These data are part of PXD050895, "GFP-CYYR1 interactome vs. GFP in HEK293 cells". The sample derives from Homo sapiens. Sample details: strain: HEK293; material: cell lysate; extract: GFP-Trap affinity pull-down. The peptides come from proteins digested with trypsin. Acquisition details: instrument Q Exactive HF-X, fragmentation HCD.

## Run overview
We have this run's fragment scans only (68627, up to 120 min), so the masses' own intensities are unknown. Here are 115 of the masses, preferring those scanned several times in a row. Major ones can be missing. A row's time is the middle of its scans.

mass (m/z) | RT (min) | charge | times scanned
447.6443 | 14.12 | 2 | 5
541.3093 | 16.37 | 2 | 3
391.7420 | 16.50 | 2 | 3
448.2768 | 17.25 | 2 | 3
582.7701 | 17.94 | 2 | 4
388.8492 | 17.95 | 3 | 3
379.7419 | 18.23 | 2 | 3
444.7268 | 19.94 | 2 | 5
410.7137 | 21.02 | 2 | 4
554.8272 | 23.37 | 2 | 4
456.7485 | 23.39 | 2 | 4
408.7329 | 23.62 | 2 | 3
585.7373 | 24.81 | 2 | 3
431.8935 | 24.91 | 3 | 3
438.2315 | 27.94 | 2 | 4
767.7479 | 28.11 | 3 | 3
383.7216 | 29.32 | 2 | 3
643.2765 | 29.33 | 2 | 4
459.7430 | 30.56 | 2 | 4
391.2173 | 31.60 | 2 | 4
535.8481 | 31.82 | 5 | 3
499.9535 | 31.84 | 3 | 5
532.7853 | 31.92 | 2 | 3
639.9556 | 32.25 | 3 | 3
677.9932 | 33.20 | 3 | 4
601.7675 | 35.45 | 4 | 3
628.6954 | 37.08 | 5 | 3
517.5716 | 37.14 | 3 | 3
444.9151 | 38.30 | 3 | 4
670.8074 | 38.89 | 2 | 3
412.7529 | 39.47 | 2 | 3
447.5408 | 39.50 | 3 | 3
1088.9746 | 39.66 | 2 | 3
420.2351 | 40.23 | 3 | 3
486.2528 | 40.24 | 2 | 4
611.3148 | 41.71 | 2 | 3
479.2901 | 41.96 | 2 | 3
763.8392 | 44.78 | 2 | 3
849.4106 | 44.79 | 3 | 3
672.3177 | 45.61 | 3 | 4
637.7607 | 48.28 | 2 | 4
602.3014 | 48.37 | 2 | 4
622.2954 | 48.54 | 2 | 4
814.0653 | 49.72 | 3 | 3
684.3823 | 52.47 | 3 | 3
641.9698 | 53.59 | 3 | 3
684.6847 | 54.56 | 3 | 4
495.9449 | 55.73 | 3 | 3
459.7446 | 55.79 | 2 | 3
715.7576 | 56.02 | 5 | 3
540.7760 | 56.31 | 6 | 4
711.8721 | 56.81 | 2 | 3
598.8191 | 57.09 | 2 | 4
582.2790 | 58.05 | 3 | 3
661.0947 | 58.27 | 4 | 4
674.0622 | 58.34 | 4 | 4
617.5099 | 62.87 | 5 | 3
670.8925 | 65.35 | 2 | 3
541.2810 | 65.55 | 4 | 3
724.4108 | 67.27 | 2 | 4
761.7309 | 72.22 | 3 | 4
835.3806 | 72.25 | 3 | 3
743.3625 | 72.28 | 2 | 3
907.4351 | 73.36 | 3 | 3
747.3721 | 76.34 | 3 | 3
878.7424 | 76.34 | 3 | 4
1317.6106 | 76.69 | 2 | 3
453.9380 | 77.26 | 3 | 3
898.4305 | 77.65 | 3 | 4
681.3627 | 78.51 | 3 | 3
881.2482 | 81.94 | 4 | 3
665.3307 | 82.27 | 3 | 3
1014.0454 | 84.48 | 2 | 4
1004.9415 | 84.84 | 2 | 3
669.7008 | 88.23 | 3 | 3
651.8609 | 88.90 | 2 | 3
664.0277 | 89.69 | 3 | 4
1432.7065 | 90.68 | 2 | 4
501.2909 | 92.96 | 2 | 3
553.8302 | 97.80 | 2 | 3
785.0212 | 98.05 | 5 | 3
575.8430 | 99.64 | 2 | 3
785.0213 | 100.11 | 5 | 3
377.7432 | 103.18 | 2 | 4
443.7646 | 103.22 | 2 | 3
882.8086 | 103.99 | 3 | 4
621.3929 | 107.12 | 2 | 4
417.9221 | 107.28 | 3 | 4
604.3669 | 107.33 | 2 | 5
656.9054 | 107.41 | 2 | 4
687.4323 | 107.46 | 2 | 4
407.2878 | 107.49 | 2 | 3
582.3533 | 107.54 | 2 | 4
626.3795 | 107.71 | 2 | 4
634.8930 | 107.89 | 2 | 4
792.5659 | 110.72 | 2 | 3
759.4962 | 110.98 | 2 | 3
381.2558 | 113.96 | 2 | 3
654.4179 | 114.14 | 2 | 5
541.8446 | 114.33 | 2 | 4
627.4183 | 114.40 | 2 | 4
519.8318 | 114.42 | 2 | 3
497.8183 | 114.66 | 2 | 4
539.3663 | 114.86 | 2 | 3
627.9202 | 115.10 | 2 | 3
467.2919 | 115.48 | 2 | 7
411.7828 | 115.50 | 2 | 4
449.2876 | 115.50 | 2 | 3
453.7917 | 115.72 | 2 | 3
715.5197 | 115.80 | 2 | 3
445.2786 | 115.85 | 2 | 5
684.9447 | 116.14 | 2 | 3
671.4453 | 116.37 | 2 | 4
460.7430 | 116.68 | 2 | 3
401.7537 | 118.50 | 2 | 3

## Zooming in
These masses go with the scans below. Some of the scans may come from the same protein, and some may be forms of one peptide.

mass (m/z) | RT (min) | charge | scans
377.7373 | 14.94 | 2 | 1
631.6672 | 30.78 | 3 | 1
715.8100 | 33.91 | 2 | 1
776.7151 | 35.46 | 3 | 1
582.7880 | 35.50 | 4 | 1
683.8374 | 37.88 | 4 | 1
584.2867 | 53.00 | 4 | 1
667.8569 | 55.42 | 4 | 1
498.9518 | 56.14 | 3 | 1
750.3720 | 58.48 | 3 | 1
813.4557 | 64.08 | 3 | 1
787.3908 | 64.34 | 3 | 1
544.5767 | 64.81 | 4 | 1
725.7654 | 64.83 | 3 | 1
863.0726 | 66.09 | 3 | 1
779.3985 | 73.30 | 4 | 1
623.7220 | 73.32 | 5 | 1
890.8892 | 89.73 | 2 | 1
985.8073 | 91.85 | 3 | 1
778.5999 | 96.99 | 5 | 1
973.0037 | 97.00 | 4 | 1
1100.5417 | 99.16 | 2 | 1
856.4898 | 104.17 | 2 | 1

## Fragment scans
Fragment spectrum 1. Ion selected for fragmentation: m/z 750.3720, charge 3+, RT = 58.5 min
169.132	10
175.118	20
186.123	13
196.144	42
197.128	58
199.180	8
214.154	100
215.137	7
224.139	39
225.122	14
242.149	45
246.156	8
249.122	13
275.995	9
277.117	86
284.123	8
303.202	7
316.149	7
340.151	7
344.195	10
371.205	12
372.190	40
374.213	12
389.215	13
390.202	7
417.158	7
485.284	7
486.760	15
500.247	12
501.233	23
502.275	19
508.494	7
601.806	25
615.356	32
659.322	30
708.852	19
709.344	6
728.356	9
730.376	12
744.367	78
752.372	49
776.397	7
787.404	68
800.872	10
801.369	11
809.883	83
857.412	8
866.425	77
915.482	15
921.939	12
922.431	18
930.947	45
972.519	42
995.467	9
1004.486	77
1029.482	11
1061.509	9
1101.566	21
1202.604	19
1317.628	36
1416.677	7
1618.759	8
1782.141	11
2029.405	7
Fragment assignments:
mz,ion
175.118,y1
246.156,y2
374.213,y3
502.275,y4
615.356,y5
730.376,y6
787.404,y7
972.519,y9
486.760,y9++
1101.566,y10
1202.604,y11
601.806,y11++
1317.628,y12
659.322,y12++
708.852,y13++
752.372,y14++
1618.759,y15
809.883,y15++
866.425,y16++
930.947,y17++
1004.486,y18++
242.149,b2
389.215,b3
800.872,y15-H2O++
801.369,y15-NH3++
857.412,y16-H2O++
921.939,y17-H2O++
922.431,y17-NH3++
995.467,y18-H2O++
224.139,b2-H2O
225.122,b2-NH3
371.205,b3-H2O
372.190,b3-NH3
500.247,b4-H2O
501.233,b4-NH3
728.356,b6-H2O
1029.482,b9-H2O
214.154,a2
744.367,precursor-H2O+++
186.123,internal-GK
249.122,internal-FE-CO
277.117,internal-FE
316.149,internal-IDS
390.202,internal-LFE
417.158,internal-DSVD
Sequence: QLFEIDSVDTEGKGDIQQAR (confidence 99%)

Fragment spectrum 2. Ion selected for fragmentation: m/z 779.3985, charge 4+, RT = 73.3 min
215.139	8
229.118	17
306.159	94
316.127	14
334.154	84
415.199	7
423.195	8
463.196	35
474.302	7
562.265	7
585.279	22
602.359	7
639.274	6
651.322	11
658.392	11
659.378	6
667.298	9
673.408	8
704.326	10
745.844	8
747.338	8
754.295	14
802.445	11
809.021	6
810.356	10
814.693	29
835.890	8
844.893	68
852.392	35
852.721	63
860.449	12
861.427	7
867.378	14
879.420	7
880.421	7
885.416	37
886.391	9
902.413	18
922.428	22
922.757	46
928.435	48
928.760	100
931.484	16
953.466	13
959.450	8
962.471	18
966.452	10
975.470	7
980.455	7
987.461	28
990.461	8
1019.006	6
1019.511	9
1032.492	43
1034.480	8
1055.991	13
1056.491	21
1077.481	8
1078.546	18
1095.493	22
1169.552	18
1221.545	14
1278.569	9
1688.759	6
Fragment assignments:
mz,ion
474.302,y4
602.359,y5
673.408,y6
802.445,y7
931.484,y8
1078.546,y9
962.471,b16++
1019.006,b17++
667.298,b6-H2O
953.466,b16-H2O++
215.139,a2
1019.511,b17++ iso1
Sequence: ELEQNANHPHRIEIQNIFEEAQSLVR (confidence 90%)
Looks chimeric with: FWEVISDEHGIDPTGTYHGDSDLQLER, charge 4, m/z 779.86; its peaks: b2 334.154, b3 463.196, b4 562.265, y7 860.449, y8 975.470, y9 1032.492, y10 1169.552

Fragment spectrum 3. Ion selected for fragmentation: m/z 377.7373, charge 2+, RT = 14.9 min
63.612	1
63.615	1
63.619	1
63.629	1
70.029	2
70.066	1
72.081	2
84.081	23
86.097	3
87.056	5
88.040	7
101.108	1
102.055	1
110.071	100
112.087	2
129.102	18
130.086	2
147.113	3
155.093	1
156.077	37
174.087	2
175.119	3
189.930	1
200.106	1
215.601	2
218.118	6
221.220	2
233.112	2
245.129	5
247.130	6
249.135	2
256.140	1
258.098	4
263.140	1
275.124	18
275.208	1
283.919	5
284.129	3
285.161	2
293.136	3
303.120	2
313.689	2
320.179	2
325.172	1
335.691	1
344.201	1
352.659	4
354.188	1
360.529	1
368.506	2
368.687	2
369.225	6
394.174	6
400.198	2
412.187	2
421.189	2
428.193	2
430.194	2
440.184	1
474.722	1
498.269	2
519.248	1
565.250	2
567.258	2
Fragment assignments: -
Sequence: unknown

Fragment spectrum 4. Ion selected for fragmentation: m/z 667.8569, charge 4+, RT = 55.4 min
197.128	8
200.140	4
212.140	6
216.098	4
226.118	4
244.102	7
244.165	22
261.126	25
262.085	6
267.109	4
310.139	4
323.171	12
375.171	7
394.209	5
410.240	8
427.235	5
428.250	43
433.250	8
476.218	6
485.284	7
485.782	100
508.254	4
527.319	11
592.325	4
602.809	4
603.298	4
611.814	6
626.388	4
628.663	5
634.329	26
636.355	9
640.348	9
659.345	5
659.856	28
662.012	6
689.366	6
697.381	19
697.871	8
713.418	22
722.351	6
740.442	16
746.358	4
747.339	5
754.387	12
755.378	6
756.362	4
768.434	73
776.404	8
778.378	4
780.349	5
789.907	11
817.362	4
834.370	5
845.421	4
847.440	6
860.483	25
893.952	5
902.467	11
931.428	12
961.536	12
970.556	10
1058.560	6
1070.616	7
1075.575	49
Fragment assignments:
mz,ion
970.556,y8
485.782,y8++
640.348,y11++
427.235,y11+++
754.387,y14++
789.907,y15++
902.467,y17++
634.329,y18+++
768.434,b8
433.250,b9++
659.856,y12-H2O++
845.421,y16-NH3++
893.952,y17-NH3++
740.442,a8
226.118,internal-PQ
310.139,internal-PPD
323.171,internal-PPQ
394.209,internal-APPQ
508.254,internal-PPQAN
Sequence: LAGRDALAPPQANGGPPDPGFLRPQR (confidence 90%)
Looks chimeric with: IM(+15.99)NTFSVVPSPK, charge 2, m/z 668.35; its peaks: y2 244.165, b2 261.126, b3 375.171, y4 428.250, b4 476.218, y5 527.319, y6 626.388, y7 713.418, y8 860.483, y9 961.536, y10 1075.575

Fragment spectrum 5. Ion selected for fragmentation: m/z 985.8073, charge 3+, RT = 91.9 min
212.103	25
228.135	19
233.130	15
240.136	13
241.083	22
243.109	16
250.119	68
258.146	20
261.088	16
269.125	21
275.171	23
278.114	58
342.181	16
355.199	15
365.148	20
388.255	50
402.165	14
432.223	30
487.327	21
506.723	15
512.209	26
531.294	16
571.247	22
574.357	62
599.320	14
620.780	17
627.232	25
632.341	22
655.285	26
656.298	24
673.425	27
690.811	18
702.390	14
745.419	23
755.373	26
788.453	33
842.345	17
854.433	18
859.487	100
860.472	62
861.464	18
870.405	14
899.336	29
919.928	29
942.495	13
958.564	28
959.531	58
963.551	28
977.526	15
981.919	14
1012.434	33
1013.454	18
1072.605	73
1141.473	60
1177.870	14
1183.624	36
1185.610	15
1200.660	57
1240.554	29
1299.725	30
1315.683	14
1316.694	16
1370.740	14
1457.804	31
Fragment assignments:
mz,ion
275.171,y2
388.255,y3
487.327,y4
574.357,y5
673.425,y6
788.453,y7
859.487,y8
958.564,y9
1072.605,y10
1200.660,y11
1299.725,y12
1457.804,y14
258.146,y2-NH3
1183.624,y11-NH3
241.083,b2-H2O
212.103,internal-PGG
269.125,internal-PGGG
342.181,internal-VQN
Sequence: (+42.01)-SEPGGGGGEDGSAGLEVSAVQNVADVSVLQK (confidence 90%)

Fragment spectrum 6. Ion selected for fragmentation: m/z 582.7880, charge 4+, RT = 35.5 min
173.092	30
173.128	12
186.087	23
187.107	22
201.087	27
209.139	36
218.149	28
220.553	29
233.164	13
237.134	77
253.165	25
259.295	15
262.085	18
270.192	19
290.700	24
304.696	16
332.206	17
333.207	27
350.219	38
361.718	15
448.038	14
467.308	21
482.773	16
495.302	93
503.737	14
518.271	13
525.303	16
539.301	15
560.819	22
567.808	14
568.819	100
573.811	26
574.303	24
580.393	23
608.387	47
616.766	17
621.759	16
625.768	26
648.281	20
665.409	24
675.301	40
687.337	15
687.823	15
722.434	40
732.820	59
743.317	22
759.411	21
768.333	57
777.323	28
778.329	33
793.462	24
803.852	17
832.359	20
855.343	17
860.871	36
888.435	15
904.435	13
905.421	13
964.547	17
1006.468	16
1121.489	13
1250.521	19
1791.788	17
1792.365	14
Fragment assignments:
mz,ion
218.149,y2
648.281,y6
777.323,y7
905.421,y8
1006.468,y9
503.737,y9++
1121.489,y10
1250.521,y11
625.768,y11++
675.301,y12++
732.820,y13++
768.333,y14++
803.852,y15++
832.359,y16++
860.871,y17++
270.192,b2
495.302,b5
608.387,b6
304.696,b6++
665.409,b7
333.207,b7++
722.434,b8
361.718,b8++
793.462,b9
616.766,y11-H2O++
253.165,b2-NH3
350.219,b3-NH3
467.308,a5
580.393,a6
173.092,internal-EA-CO
186.087,internal-GGA
201.087,internal-EA
Sequence: LRPGALGGAADVEDTKEGEDEAK (confidence 99%)

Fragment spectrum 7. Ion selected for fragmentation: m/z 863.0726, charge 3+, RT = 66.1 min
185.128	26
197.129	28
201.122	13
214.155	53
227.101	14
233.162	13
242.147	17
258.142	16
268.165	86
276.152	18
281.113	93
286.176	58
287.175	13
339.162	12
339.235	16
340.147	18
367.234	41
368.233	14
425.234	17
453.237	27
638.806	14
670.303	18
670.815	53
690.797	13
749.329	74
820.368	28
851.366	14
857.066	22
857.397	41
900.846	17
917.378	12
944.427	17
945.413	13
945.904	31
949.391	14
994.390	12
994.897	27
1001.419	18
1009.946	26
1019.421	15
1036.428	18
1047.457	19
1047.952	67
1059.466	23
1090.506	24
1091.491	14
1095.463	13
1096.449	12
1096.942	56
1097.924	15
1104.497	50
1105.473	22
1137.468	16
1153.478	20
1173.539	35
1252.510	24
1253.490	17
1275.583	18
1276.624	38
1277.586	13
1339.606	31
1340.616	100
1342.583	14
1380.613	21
Fragment assignments:
mz,ion
276.152,y2
749.329,y7
820.368,y8
949.391,y9
1036.428,y10
1137.468,y11
1252.510,y12
1380.613,y13
690.797,y13++
1009.946,y18++
1059.466,y19++
1173.539,y21++
242.147,b2
258.142,y2-H2O
1019.421,y10-NH3
1001.419,y18-NH3++
339.162,b3-H2O
340.147,b3-NH3
453.237,b4-NH3
944.427,b8-NH3
1090.506,b9-H2O
1091.491,b9-NH3
214.155,a2
857.066,precursor-H2O+++
857.397,precursor-NH3+++
Sequence: QIDLVDNYFVKDTSEAPSSSDEK (confidence 90%)

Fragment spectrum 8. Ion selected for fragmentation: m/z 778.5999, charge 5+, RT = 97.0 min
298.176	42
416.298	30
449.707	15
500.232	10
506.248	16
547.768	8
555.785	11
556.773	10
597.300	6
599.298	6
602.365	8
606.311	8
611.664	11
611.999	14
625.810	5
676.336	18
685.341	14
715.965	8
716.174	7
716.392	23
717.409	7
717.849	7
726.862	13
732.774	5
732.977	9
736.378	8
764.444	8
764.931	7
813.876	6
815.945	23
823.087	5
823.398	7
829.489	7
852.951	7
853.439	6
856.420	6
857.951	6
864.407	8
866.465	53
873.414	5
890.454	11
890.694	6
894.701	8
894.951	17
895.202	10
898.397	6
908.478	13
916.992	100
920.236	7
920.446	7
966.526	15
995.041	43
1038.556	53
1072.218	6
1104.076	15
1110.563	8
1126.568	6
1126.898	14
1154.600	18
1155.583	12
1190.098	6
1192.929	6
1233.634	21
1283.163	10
Fragment assignments:
mz,ion
416.298,y3
602.365,y5
716.392,y6
829.489,y7
764.444,y13++
815.945,y14++
866.465,y15++
916.992,y16++
611.664,y16+++
966.526,y17++
995.041,y18++
1038.556,y19++
1104.076,y20++
736.378,y20+++
1154.600,y21++
1190.098,y22++
1233.634,y23++
1283.163,y24++
1126.898,y31+++
1192.929,y33+++
857.951,y15-NH3++
908.478,y16-NH3++
611.999,y16+++ iso1
Sequence: LPTPTYGDLN(+0.98)HLVSATMSGVTTCLRFPGQLNADLRK as its M+1 isotope (confidence 80%); else LPTPTYGDLNHLVSATMSGVTTCLRFPGQLNADLRK as its M+2 isotope (confidence 5%)
Either deamidation, or the instrument picked a heavier isotope.

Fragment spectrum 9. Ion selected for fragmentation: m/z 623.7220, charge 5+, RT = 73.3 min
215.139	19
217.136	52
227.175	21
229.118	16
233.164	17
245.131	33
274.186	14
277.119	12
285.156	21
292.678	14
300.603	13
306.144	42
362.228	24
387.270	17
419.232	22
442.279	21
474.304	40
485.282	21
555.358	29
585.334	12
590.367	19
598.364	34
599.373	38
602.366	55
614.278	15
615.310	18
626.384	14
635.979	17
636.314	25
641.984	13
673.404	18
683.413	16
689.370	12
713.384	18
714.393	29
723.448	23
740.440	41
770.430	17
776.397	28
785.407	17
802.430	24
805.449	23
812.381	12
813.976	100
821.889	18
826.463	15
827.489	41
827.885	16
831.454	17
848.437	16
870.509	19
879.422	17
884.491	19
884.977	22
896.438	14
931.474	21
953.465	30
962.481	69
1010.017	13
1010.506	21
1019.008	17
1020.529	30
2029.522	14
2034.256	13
Same neutral mass as scan 2, in a different charge state and at about the same time. Shared peaks include that scan's b16++, b17++, y4, y5, y6, y7 and y8.
Fragment assignments:
mz,ion
274.186,y2
387.270,y3
474.304,y4
602.366,y5
673.404,y6
802.430,y7
931.474,y8
614.278,b5
962.481,b16++
641.984,b16+++
1019.008,b17++
585.334,y5-NH3
292.678,y5-H2O++
785.407,y7-NH3
896.438,b15-H2O++
953.465,b16-H2O++
1010.017,b17-H2O++
1010.506,b17-NH3++
215.139,a2
Sequence: ELEQNANHPHRIEIQNIFEEAQSLVR (confidence 90%)

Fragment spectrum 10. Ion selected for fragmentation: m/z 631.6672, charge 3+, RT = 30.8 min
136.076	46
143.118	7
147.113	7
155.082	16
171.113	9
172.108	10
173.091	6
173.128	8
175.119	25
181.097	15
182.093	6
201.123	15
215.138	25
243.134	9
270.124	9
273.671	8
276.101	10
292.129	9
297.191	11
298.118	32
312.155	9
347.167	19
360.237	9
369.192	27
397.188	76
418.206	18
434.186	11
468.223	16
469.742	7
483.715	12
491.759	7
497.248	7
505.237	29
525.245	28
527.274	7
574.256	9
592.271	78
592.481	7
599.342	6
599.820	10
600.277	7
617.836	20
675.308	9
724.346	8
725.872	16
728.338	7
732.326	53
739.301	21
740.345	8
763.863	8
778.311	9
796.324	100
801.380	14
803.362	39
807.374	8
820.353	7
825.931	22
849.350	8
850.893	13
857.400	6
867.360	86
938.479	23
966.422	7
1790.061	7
Fragment assignments:
mz,ion
175.119,y1
938.479,y9
469.742,y9++
617.836,y12++
725.872,y14++
825.931,y16++
243.134,b2
312.155,b3-H2O
215.138,a2
Sequence: EISLSEPAKPGSAHVQSR (confidence 90%)

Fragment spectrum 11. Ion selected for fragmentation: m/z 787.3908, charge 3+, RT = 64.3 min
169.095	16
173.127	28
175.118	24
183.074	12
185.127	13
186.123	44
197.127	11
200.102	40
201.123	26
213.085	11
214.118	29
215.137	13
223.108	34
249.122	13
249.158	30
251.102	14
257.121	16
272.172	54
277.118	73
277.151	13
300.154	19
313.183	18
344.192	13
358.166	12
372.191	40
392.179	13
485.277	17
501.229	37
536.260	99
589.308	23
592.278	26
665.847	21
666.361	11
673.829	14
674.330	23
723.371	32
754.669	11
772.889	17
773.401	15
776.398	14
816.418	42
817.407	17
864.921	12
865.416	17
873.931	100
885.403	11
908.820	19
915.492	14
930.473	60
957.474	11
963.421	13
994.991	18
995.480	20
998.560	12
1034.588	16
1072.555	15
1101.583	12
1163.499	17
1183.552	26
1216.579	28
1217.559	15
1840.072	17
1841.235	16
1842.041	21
Fragment assignments:
mz,ion
915.492,y8
665.847,y12++
723.371,y13++
816.418,y15++
873.931,y16++
930.473,y17++
994.991,y18++
372.191,b3
501.229,b4
485.277,y4-NH3
864.921,y16-H2O++
865.416,y16-NH3++
197.127,a2
344.192,a3
Sequence: (-17.03)-QLFEIDSVDTEGKGDIQQARK (confidence 90%)

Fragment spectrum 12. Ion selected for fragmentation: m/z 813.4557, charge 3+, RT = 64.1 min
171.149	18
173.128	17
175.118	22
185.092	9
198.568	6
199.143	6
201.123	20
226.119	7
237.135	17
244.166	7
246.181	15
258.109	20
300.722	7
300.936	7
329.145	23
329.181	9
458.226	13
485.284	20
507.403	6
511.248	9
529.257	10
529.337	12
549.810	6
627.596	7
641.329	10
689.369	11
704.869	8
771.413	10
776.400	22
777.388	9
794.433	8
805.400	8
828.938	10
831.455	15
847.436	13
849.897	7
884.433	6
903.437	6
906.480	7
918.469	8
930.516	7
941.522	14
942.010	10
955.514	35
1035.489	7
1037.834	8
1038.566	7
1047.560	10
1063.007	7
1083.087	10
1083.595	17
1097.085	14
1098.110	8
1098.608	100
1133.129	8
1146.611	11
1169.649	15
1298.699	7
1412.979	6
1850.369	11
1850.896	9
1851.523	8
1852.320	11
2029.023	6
Fragment assignments:
mz,ion
246.181,y2
173.128,y3++
529.337,y5
771.413,b7
828.938,b14++
955.514,b17++
1047.560,b19++
1097.085,b20++
1146.611,b21++
1038.566,b19-H2O++
244.166,a3
Sequence: GITRLDDQIFLNRNPGVPSVVK (confidence 90%)

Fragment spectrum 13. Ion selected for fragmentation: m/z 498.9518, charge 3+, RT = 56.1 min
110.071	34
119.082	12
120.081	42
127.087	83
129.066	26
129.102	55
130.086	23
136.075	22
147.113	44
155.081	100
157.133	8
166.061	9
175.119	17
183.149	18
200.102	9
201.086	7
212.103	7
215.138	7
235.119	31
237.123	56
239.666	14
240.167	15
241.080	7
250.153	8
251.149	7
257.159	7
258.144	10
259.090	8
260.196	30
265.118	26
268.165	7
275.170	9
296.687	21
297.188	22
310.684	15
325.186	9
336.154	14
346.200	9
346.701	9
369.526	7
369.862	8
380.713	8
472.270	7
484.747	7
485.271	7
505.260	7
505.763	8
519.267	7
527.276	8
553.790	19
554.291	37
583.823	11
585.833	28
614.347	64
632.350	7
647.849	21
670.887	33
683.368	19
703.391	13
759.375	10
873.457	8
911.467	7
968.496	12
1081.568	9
Fragment assignments:
mz,ion
147.113,y1
260.196,y2
585.833,y11++
614.347,y12++
670.887,y13++
155.081,b2
268.165,b3
325.186,b4
129.102,y1-H2O
130.086,y1-NH3
250.153,b3-H2O
127.087,a2
240.167,a3
212.103,internal-GPG
120.081,imm. F
Sequence: GPLGPGGRGPIFELK (confidence 90%)

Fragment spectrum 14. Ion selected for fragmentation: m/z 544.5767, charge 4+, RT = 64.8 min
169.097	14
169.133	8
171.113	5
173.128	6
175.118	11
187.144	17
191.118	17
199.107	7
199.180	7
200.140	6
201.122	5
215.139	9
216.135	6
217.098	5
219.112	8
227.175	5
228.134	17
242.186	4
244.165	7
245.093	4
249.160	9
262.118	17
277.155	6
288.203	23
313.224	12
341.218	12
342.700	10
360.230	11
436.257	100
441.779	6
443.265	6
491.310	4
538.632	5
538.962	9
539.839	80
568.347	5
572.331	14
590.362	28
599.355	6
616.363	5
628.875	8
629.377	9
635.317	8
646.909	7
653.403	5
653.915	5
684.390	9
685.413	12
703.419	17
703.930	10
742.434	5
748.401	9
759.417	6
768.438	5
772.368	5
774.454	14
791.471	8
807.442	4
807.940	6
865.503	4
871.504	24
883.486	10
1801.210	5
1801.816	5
Fragment assignments:
mz,ion
175.118,y1
288.203,y2
441.779,y7++
491.310,y8++
539.839,y9++
360.230,y9+++
590.362,y10++
646.909,y11++
703.930,y12++
768.438,y13++
616.363,y16+++
201.122,b2
883.486,b8
871.504,b16-NH3++
173.128,a2
Sequence: LSKPTLENLTPVVLRPEIR (confidence 99%)

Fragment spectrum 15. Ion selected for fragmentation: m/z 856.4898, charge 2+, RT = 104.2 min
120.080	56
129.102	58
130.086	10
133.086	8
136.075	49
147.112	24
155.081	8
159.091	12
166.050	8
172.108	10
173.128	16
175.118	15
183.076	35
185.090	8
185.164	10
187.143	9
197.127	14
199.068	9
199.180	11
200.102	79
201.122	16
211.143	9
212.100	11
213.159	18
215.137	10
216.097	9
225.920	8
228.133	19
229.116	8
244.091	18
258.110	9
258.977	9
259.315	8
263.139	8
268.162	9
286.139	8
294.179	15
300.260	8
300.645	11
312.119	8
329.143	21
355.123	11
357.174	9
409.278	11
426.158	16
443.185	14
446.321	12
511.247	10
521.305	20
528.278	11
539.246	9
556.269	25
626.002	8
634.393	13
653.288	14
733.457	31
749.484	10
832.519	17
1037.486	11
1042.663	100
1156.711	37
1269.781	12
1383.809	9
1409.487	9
Fragment assignments:
mz,ion
147.112,y1
294.179,y2
521.305,y4
634.393,y5
733.457,y6
832.519,y7
1042.663,y9
1156.711,y10
1269.781,y11
1383.809,y12
200.102,b2
329.143,b3
443.185,b4
556.269,b5
129.102,y1-H2O
130.086,y1-NH3
183.076,b2-NH3
312.119,b3-NH3
426.158,b4-NH3
539.246,b5-NH3
653.288,b6-NH3
172.108,a2
528.278,a5
185.164,internal-LV-CO
211.143,internal-PL
212.100,internal-NP
213.159,internal-LV
216.097,internal-EN-CO
228.133,internal-NL
244.091,internal-EN
357.174,internal-ENL
409.278,internal-PLVV
120.080,imm. F
Sequence: AQENLNPLVVLNLFK (confidence 99%)

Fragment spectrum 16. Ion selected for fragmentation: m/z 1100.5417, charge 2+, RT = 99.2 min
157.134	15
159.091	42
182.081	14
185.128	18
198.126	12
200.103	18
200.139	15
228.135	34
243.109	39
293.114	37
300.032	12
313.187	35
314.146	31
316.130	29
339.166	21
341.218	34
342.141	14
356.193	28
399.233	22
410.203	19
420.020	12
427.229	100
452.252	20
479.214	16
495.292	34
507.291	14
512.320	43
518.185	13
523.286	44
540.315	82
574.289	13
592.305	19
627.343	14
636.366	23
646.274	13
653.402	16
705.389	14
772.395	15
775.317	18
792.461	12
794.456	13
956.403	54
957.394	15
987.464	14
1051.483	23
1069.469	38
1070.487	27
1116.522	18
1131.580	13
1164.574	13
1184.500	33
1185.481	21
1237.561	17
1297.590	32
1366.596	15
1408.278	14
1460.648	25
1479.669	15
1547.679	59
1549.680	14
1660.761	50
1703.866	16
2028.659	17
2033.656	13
Fragment assignments:
mz,ion
182.081,y1
956.403,y7
1069.469,y8
1184.500,y9
1297.590,y10
1460.648,y11
1547.679,y12
1660.761,y13
185.128,b2
313.187,b3
427.229,b4
540.315,b5
653.402,b6
1703.866,b15
293.114,y2-H2O
1051.483,y8-H2O
410.203,b4-NH3
523.286,b5-NH3
636.366,b6-NH3
157.134,a2
399.233,a4
512.320,a5
200.103,internal-AQ
200.139,internal-NI-CO
228.135,internal-NI
243.109,internal-QN
314.146,internal-AQN
316.130,internal-EW
341.218,internal-NIL
356.193,internal-QNI
479.214,internal-SYLD
518.185,internal-SDEW
159.091,imm. W
Sequence: LAQNILSYLDLKSDEWEY (confidence 99%)

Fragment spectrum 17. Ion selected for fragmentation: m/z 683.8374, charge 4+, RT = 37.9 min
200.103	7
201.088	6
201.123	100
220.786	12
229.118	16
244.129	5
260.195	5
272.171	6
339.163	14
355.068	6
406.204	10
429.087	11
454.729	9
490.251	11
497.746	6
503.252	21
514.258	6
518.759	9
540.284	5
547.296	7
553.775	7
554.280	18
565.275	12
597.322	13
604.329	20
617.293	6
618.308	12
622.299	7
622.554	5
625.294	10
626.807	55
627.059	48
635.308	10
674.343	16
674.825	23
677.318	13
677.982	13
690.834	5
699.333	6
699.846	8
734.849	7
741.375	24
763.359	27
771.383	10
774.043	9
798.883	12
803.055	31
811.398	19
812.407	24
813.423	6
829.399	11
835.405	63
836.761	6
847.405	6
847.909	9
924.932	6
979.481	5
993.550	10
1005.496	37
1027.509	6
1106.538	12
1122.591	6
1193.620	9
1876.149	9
Fragment assignments:
mz,ion
272.171,y2
547.296,y4
771.383,y6
454.729,y7++
1005.496,y8
503.252,y8++
1106.538,y9
553.775,y9++
635.308,y10++
699.333,y11++
734.849,y12++
763.359,y13++
798.883,y14++
847.405,y15++
565.275,y15+++
774.043,y22+++
803.055,y23+++
835.405,y24+++
626.807,y24++++
229.118,b2
201.123,a2
200.103,internal-AQ
627.059,y24++++ iso1
847.909,y15++ iso1
Sequence: DLPSGRPGTTGPAGAQYTPHSHQFPR (confidence 99%)

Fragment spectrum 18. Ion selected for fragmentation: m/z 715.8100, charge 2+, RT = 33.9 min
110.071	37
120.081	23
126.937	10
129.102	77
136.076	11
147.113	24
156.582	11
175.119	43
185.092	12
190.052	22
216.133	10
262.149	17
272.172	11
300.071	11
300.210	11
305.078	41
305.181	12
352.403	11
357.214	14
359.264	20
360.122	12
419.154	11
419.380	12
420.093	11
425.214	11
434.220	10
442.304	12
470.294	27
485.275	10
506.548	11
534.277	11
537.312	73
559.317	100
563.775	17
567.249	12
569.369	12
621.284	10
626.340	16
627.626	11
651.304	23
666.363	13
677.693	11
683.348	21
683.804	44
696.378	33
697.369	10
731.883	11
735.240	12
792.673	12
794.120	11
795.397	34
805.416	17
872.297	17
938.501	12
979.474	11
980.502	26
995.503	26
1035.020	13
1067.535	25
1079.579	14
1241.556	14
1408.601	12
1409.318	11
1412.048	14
Fragment assignments:
mz,ion
175.119,y1
262.149,y2
559.317,y5
696.378,y6
995.503,y9
563.775,y10++
1241.556,y11
621.284,y11++
190.052,b1
305.078,b2
735.240,b6
872.297,b7
683.804,precursor-CH4SO++
110.071,imm. H
Sequence: (+42.01)-M(+15.99)DMGNQHPSISR (confidence 99%)
Looks chimeric with: DRPVSQPSLVGSKEEPPPAR, charge 3, m/z 716.05; its peaks: y5 537.312, b6 683.348, y7 795.397, b10 1079.579

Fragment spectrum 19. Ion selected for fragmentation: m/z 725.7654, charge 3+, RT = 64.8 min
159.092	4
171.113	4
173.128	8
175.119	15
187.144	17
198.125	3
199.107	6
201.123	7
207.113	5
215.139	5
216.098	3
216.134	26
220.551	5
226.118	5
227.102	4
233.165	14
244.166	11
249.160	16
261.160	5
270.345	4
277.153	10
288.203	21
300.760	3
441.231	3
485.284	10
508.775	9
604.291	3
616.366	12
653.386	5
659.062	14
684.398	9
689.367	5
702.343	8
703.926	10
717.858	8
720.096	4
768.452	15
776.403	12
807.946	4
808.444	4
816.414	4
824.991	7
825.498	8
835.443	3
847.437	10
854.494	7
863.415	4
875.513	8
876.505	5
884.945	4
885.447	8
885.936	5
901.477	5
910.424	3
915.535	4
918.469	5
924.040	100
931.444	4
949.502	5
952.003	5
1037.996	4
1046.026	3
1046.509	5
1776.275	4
The same neutral mass as scan 14, at another charge and at about the same time. Shared peaks include that scan's b2, y1, y2, y12++, y13++ and y16+++.
Fragment assignments:
mz,ion
175.119,y1
288.203,y2
703.926,y12++
768.452,y13++
824.991,y14++
875.513,y15++
924.040,y16++
616.366,y16+++
659.062,y17+++
201.123,b2
915.535,y16-NH3++
173.128,a2
720.096,precursor-NH3+++
441.231,internal-PTLE
825.498,y14++ iso1
Sequence: LSKPTLENLTPVVLRPEIR (confidence 90%)

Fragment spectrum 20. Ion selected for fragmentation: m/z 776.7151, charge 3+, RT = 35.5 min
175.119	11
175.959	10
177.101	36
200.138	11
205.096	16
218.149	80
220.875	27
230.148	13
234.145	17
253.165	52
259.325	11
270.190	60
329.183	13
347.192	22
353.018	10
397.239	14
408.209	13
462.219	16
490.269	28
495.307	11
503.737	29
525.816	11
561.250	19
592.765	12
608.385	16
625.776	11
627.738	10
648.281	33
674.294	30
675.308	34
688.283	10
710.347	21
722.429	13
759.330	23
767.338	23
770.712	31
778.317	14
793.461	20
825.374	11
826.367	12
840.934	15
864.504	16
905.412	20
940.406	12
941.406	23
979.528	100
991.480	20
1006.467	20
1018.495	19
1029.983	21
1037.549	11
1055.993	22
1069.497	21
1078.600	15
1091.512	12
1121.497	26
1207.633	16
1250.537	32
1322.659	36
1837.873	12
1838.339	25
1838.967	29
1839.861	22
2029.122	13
Same neutral mass as scan 6, in a different charge state and at about the same time. The peaks in common include that scan's y6, y8, y9, y9++, y10, y11, y11++ and y12++.
Fragment assignments:
mz,ion
218.149,y2
347.192,y3
462.219,y4
648.281,y6
905.412,y8
1006.467,y9
503.737,y9++
1121.497,y10
561.250,y10++
1250.537,y11
625.776,y11++
675.308,y12++
1029.983,y21++
270.190,b2
495.307,b5
608.385,b6
722.429,b8
793.461,b9
397.239,b9++
864.504,b10
979.528,b11
490.269,b11++
1078.600,b12
1207.633,b13
1322.659,b14
840.934,b17++
991.480,b20++
1055.993,b21++
1091.512,b22++
200.138,y2-H2O
329.183,y3-H2O
253.165,b2-NH3
175.119,b3-H2O++
770.712,precursor-H2O+++
230.148,internal-TK
Sequence: LRPGALGGAADVEDTKEGEDEAK (confidence 99%)

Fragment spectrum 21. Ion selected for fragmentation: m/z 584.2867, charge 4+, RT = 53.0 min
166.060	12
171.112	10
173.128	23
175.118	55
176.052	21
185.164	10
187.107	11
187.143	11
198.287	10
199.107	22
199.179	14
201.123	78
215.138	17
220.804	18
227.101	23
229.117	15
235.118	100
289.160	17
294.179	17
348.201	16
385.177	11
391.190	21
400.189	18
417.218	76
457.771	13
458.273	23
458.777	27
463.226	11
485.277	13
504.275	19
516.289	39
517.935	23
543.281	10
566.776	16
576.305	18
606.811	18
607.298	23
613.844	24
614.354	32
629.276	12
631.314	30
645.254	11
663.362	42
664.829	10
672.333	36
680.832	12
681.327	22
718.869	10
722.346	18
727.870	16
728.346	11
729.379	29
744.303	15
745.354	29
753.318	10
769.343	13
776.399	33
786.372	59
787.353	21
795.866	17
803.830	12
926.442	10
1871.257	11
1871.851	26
Fragment assignments:
mz,ion
175.118,y1
289.160,y2
417.218,y3
516.289,y4
631.314,y5
745.354,y6
229.117,b2
463.226,b4
576.305,b5
607.298,b11++
680.832,b12++
400.189,y3-NH3
722.346,b13-H2O++
786.372,b14-H2O++
201.123,a2
348.201,internal-IPH
Sequence: DIPHLPGDRPDFTQNDVQNR (confidence 99%)

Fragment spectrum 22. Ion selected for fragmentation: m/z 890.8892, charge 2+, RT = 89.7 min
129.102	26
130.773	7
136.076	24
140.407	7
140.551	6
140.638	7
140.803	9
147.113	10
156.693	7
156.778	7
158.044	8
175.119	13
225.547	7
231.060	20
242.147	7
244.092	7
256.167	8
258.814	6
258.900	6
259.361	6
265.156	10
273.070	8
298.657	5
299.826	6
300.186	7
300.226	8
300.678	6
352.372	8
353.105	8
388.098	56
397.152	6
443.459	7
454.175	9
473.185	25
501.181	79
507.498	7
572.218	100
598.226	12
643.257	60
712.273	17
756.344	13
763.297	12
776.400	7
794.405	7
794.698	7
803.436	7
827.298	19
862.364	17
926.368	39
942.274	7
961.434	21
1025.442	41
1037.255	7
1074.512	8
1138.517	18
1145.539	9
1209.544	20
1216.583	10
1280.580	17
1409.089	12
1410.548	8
Fragment assignments:
mz,ion
147.113,y1
397.152,y3
454.175,y4
598.226,y6
712.273,y7
827.298,y8
926.368,y9
1025.442,y10
1138.517,y11
1209.544,y12
1280.580,y13
158.044,b1
273.070,b2
388.098,b3
501.181,b4
572.218,b5
643.257,b6
756.344,b7
129.102,y1-H2O
763.297,y8-CH4SO
862.364,y9-CH4SO
961.434,y10-CH4SO
473.185,a4
231.060,internal-DD
256.167,internal-IAA
Sequence: (+42.01)-DDDIAALVVDNGSGM(+15.99)CK (confidence 99%)

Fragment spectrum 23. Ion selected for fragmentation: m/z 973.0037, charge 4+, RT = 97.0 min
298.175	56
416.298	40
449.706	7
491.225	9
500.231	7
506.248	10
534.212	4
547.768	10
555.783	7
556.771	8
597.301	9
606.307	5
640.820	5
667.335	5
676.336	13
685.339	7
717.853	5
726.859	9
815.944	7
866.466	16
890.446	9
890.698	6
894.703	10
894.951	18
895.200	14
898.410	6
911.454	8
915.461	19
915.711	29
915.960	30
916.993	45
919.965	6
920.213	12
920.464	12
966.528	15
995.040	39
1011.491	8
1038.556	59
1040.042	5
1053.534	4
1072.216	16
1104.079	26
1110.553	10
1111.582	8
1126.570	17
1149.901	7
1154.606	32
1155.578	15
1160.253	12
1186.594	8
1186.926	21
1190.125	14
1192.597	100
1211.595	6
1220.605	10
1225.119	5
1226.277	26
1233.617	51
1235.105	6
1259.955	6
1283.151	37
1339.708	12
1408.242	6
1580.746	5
Fragment assignments:
mz,ion
416.298,y3
815.944,y14++
866.466,y15++
916.993,y16++
966.528,y17++
995.040,y18++
1038.556,y19++
1104.079,y20++
1154.606,y21++
1190.125,y22++
1233.617,y23++
1283.151,y24++
1339.708,y25++
1408.242,y26++
1072.216,y30+++
1126.570,y31+++
1160.253,y32+++
1192.597,y33+++
894.703,y33++++
1226.277,y34+++
919.965,y34++++
1225.119,y23-NH3++
894.951,y33++++ iso1
895.200,y33++++ iso2
920.213,y34++++ iso1
920.464,y34++++ iso2
Sequence: LPTPTYGDLNHLVSATMSGVTTCLRFPGQLNADLRK as its M+2 isotope (confidence 95%)

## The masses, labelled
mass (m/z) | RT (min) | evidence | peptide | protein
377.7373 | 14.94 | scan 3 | unlabelled | -
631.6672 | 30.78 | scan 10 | EISLSEPAKPGSAHVQSR | SIMC1
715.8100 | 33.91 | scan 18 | (+42.01)-M(+15.99)DMGNQHPSISR | BAG5
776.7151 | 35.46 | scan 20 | LRPGALGGAADVEDTKEGEDEAK | PLCB3
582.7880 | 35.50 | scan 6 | LRPGALGGAADVEDTKEGEDEAK | PLCB3
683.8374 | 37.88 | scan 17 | DLPSGRPGTTGPAGAQYTPHSHQFPR | RPTOR
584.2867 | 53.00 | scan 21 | DIPHLPGDRPDFTQNDVQNR | SIMC1
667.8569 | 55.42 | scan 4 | LAGRDALAPPQANGGPPDPGFLRPQR | SBF1
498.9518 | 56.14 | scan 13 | GPLGPGGRGPIFELK | AVEN
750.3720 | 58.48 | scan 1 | QLFEIDSVDTEGKGDIQQAR | BAG5
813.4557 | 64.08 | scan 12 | GITRLDDQIFLNRNPGVPSVVK | RPTOR
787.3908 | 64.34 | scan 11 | (-17.03)-QLFEIDSVDTEGKGDIQQARK | BAG5
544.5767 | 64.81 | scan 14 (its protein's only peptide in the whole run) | LSKPTLENLTPVVLRPEIR | CASP9 (rests on one peptide)
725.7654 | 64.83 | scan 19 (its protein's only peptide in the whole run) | LSKPTLENLTPVVLRPEIR | CASP9 (rests on one peptide)
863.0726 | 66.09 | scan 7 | QIDLVDNYFVKDTSEAPSSSDEK | TRIM33
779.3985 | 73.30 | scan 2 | ELEQNANHPHRIEIQNIFEEAQSLVR | BAG5
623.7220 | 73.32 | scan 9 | ELEQNANHPHRIEIQNIFEEAQSLVR | BAG5
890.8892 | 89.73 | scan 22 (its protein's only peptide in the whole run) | (+42.01)-DDDIAALVVDNGSGM(+15.99)CK | ACTB (rests on one peptide)
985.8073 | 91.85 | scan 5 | (+42.01)-SEPGGGGGEDGSAGLEVSAVQNVADVSVLQK | DYNC1H1
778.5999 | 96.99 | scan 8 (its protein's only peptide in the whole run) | LPTPTYGDLN(+0.98)HLVSATMSGVTTCLRFPGQLNADLRK as its M+1 isotope (uncertain) | TUBB8 (or a close relative) (rests on one peptide)
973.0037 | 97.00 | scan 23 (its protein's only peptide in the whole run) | LPTPTYGDLNHLVSATMSGVTTCLRFPGQLNADLRK as its M+2 isotope | TUBB8 (or a close relative) (rests on one peptide)
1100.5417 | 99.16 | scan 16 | LAQNILSYLDLKSDEWEY | BAG5
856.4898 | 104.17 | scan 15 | AQENLNPLVVLNLFK | POLR3A

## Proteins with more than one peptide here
- Scans 1, 2, 9, 11, 16 and 18: 5 peptides of BAG family molecular chaperone regulator 5 (BAG5, Q9UL15). These scans cover residues 1-12, 49-69, 81-106 and 430-447 of its 447 residues.
- Scans 10 and 21: 2 peptides of SUMO-interacting motif-containing protein 1 (SIMC1, Q8NDZ2). These scans cover residues 343-362 and 402-419 of its 872 residues.
- Scans 12 and 17: 2 peptides of Regulatory-associated protein of mTOR (RPTOR, Q8N122). These scans cover residues 900-925 and 1009-1030 of its 1335 residues.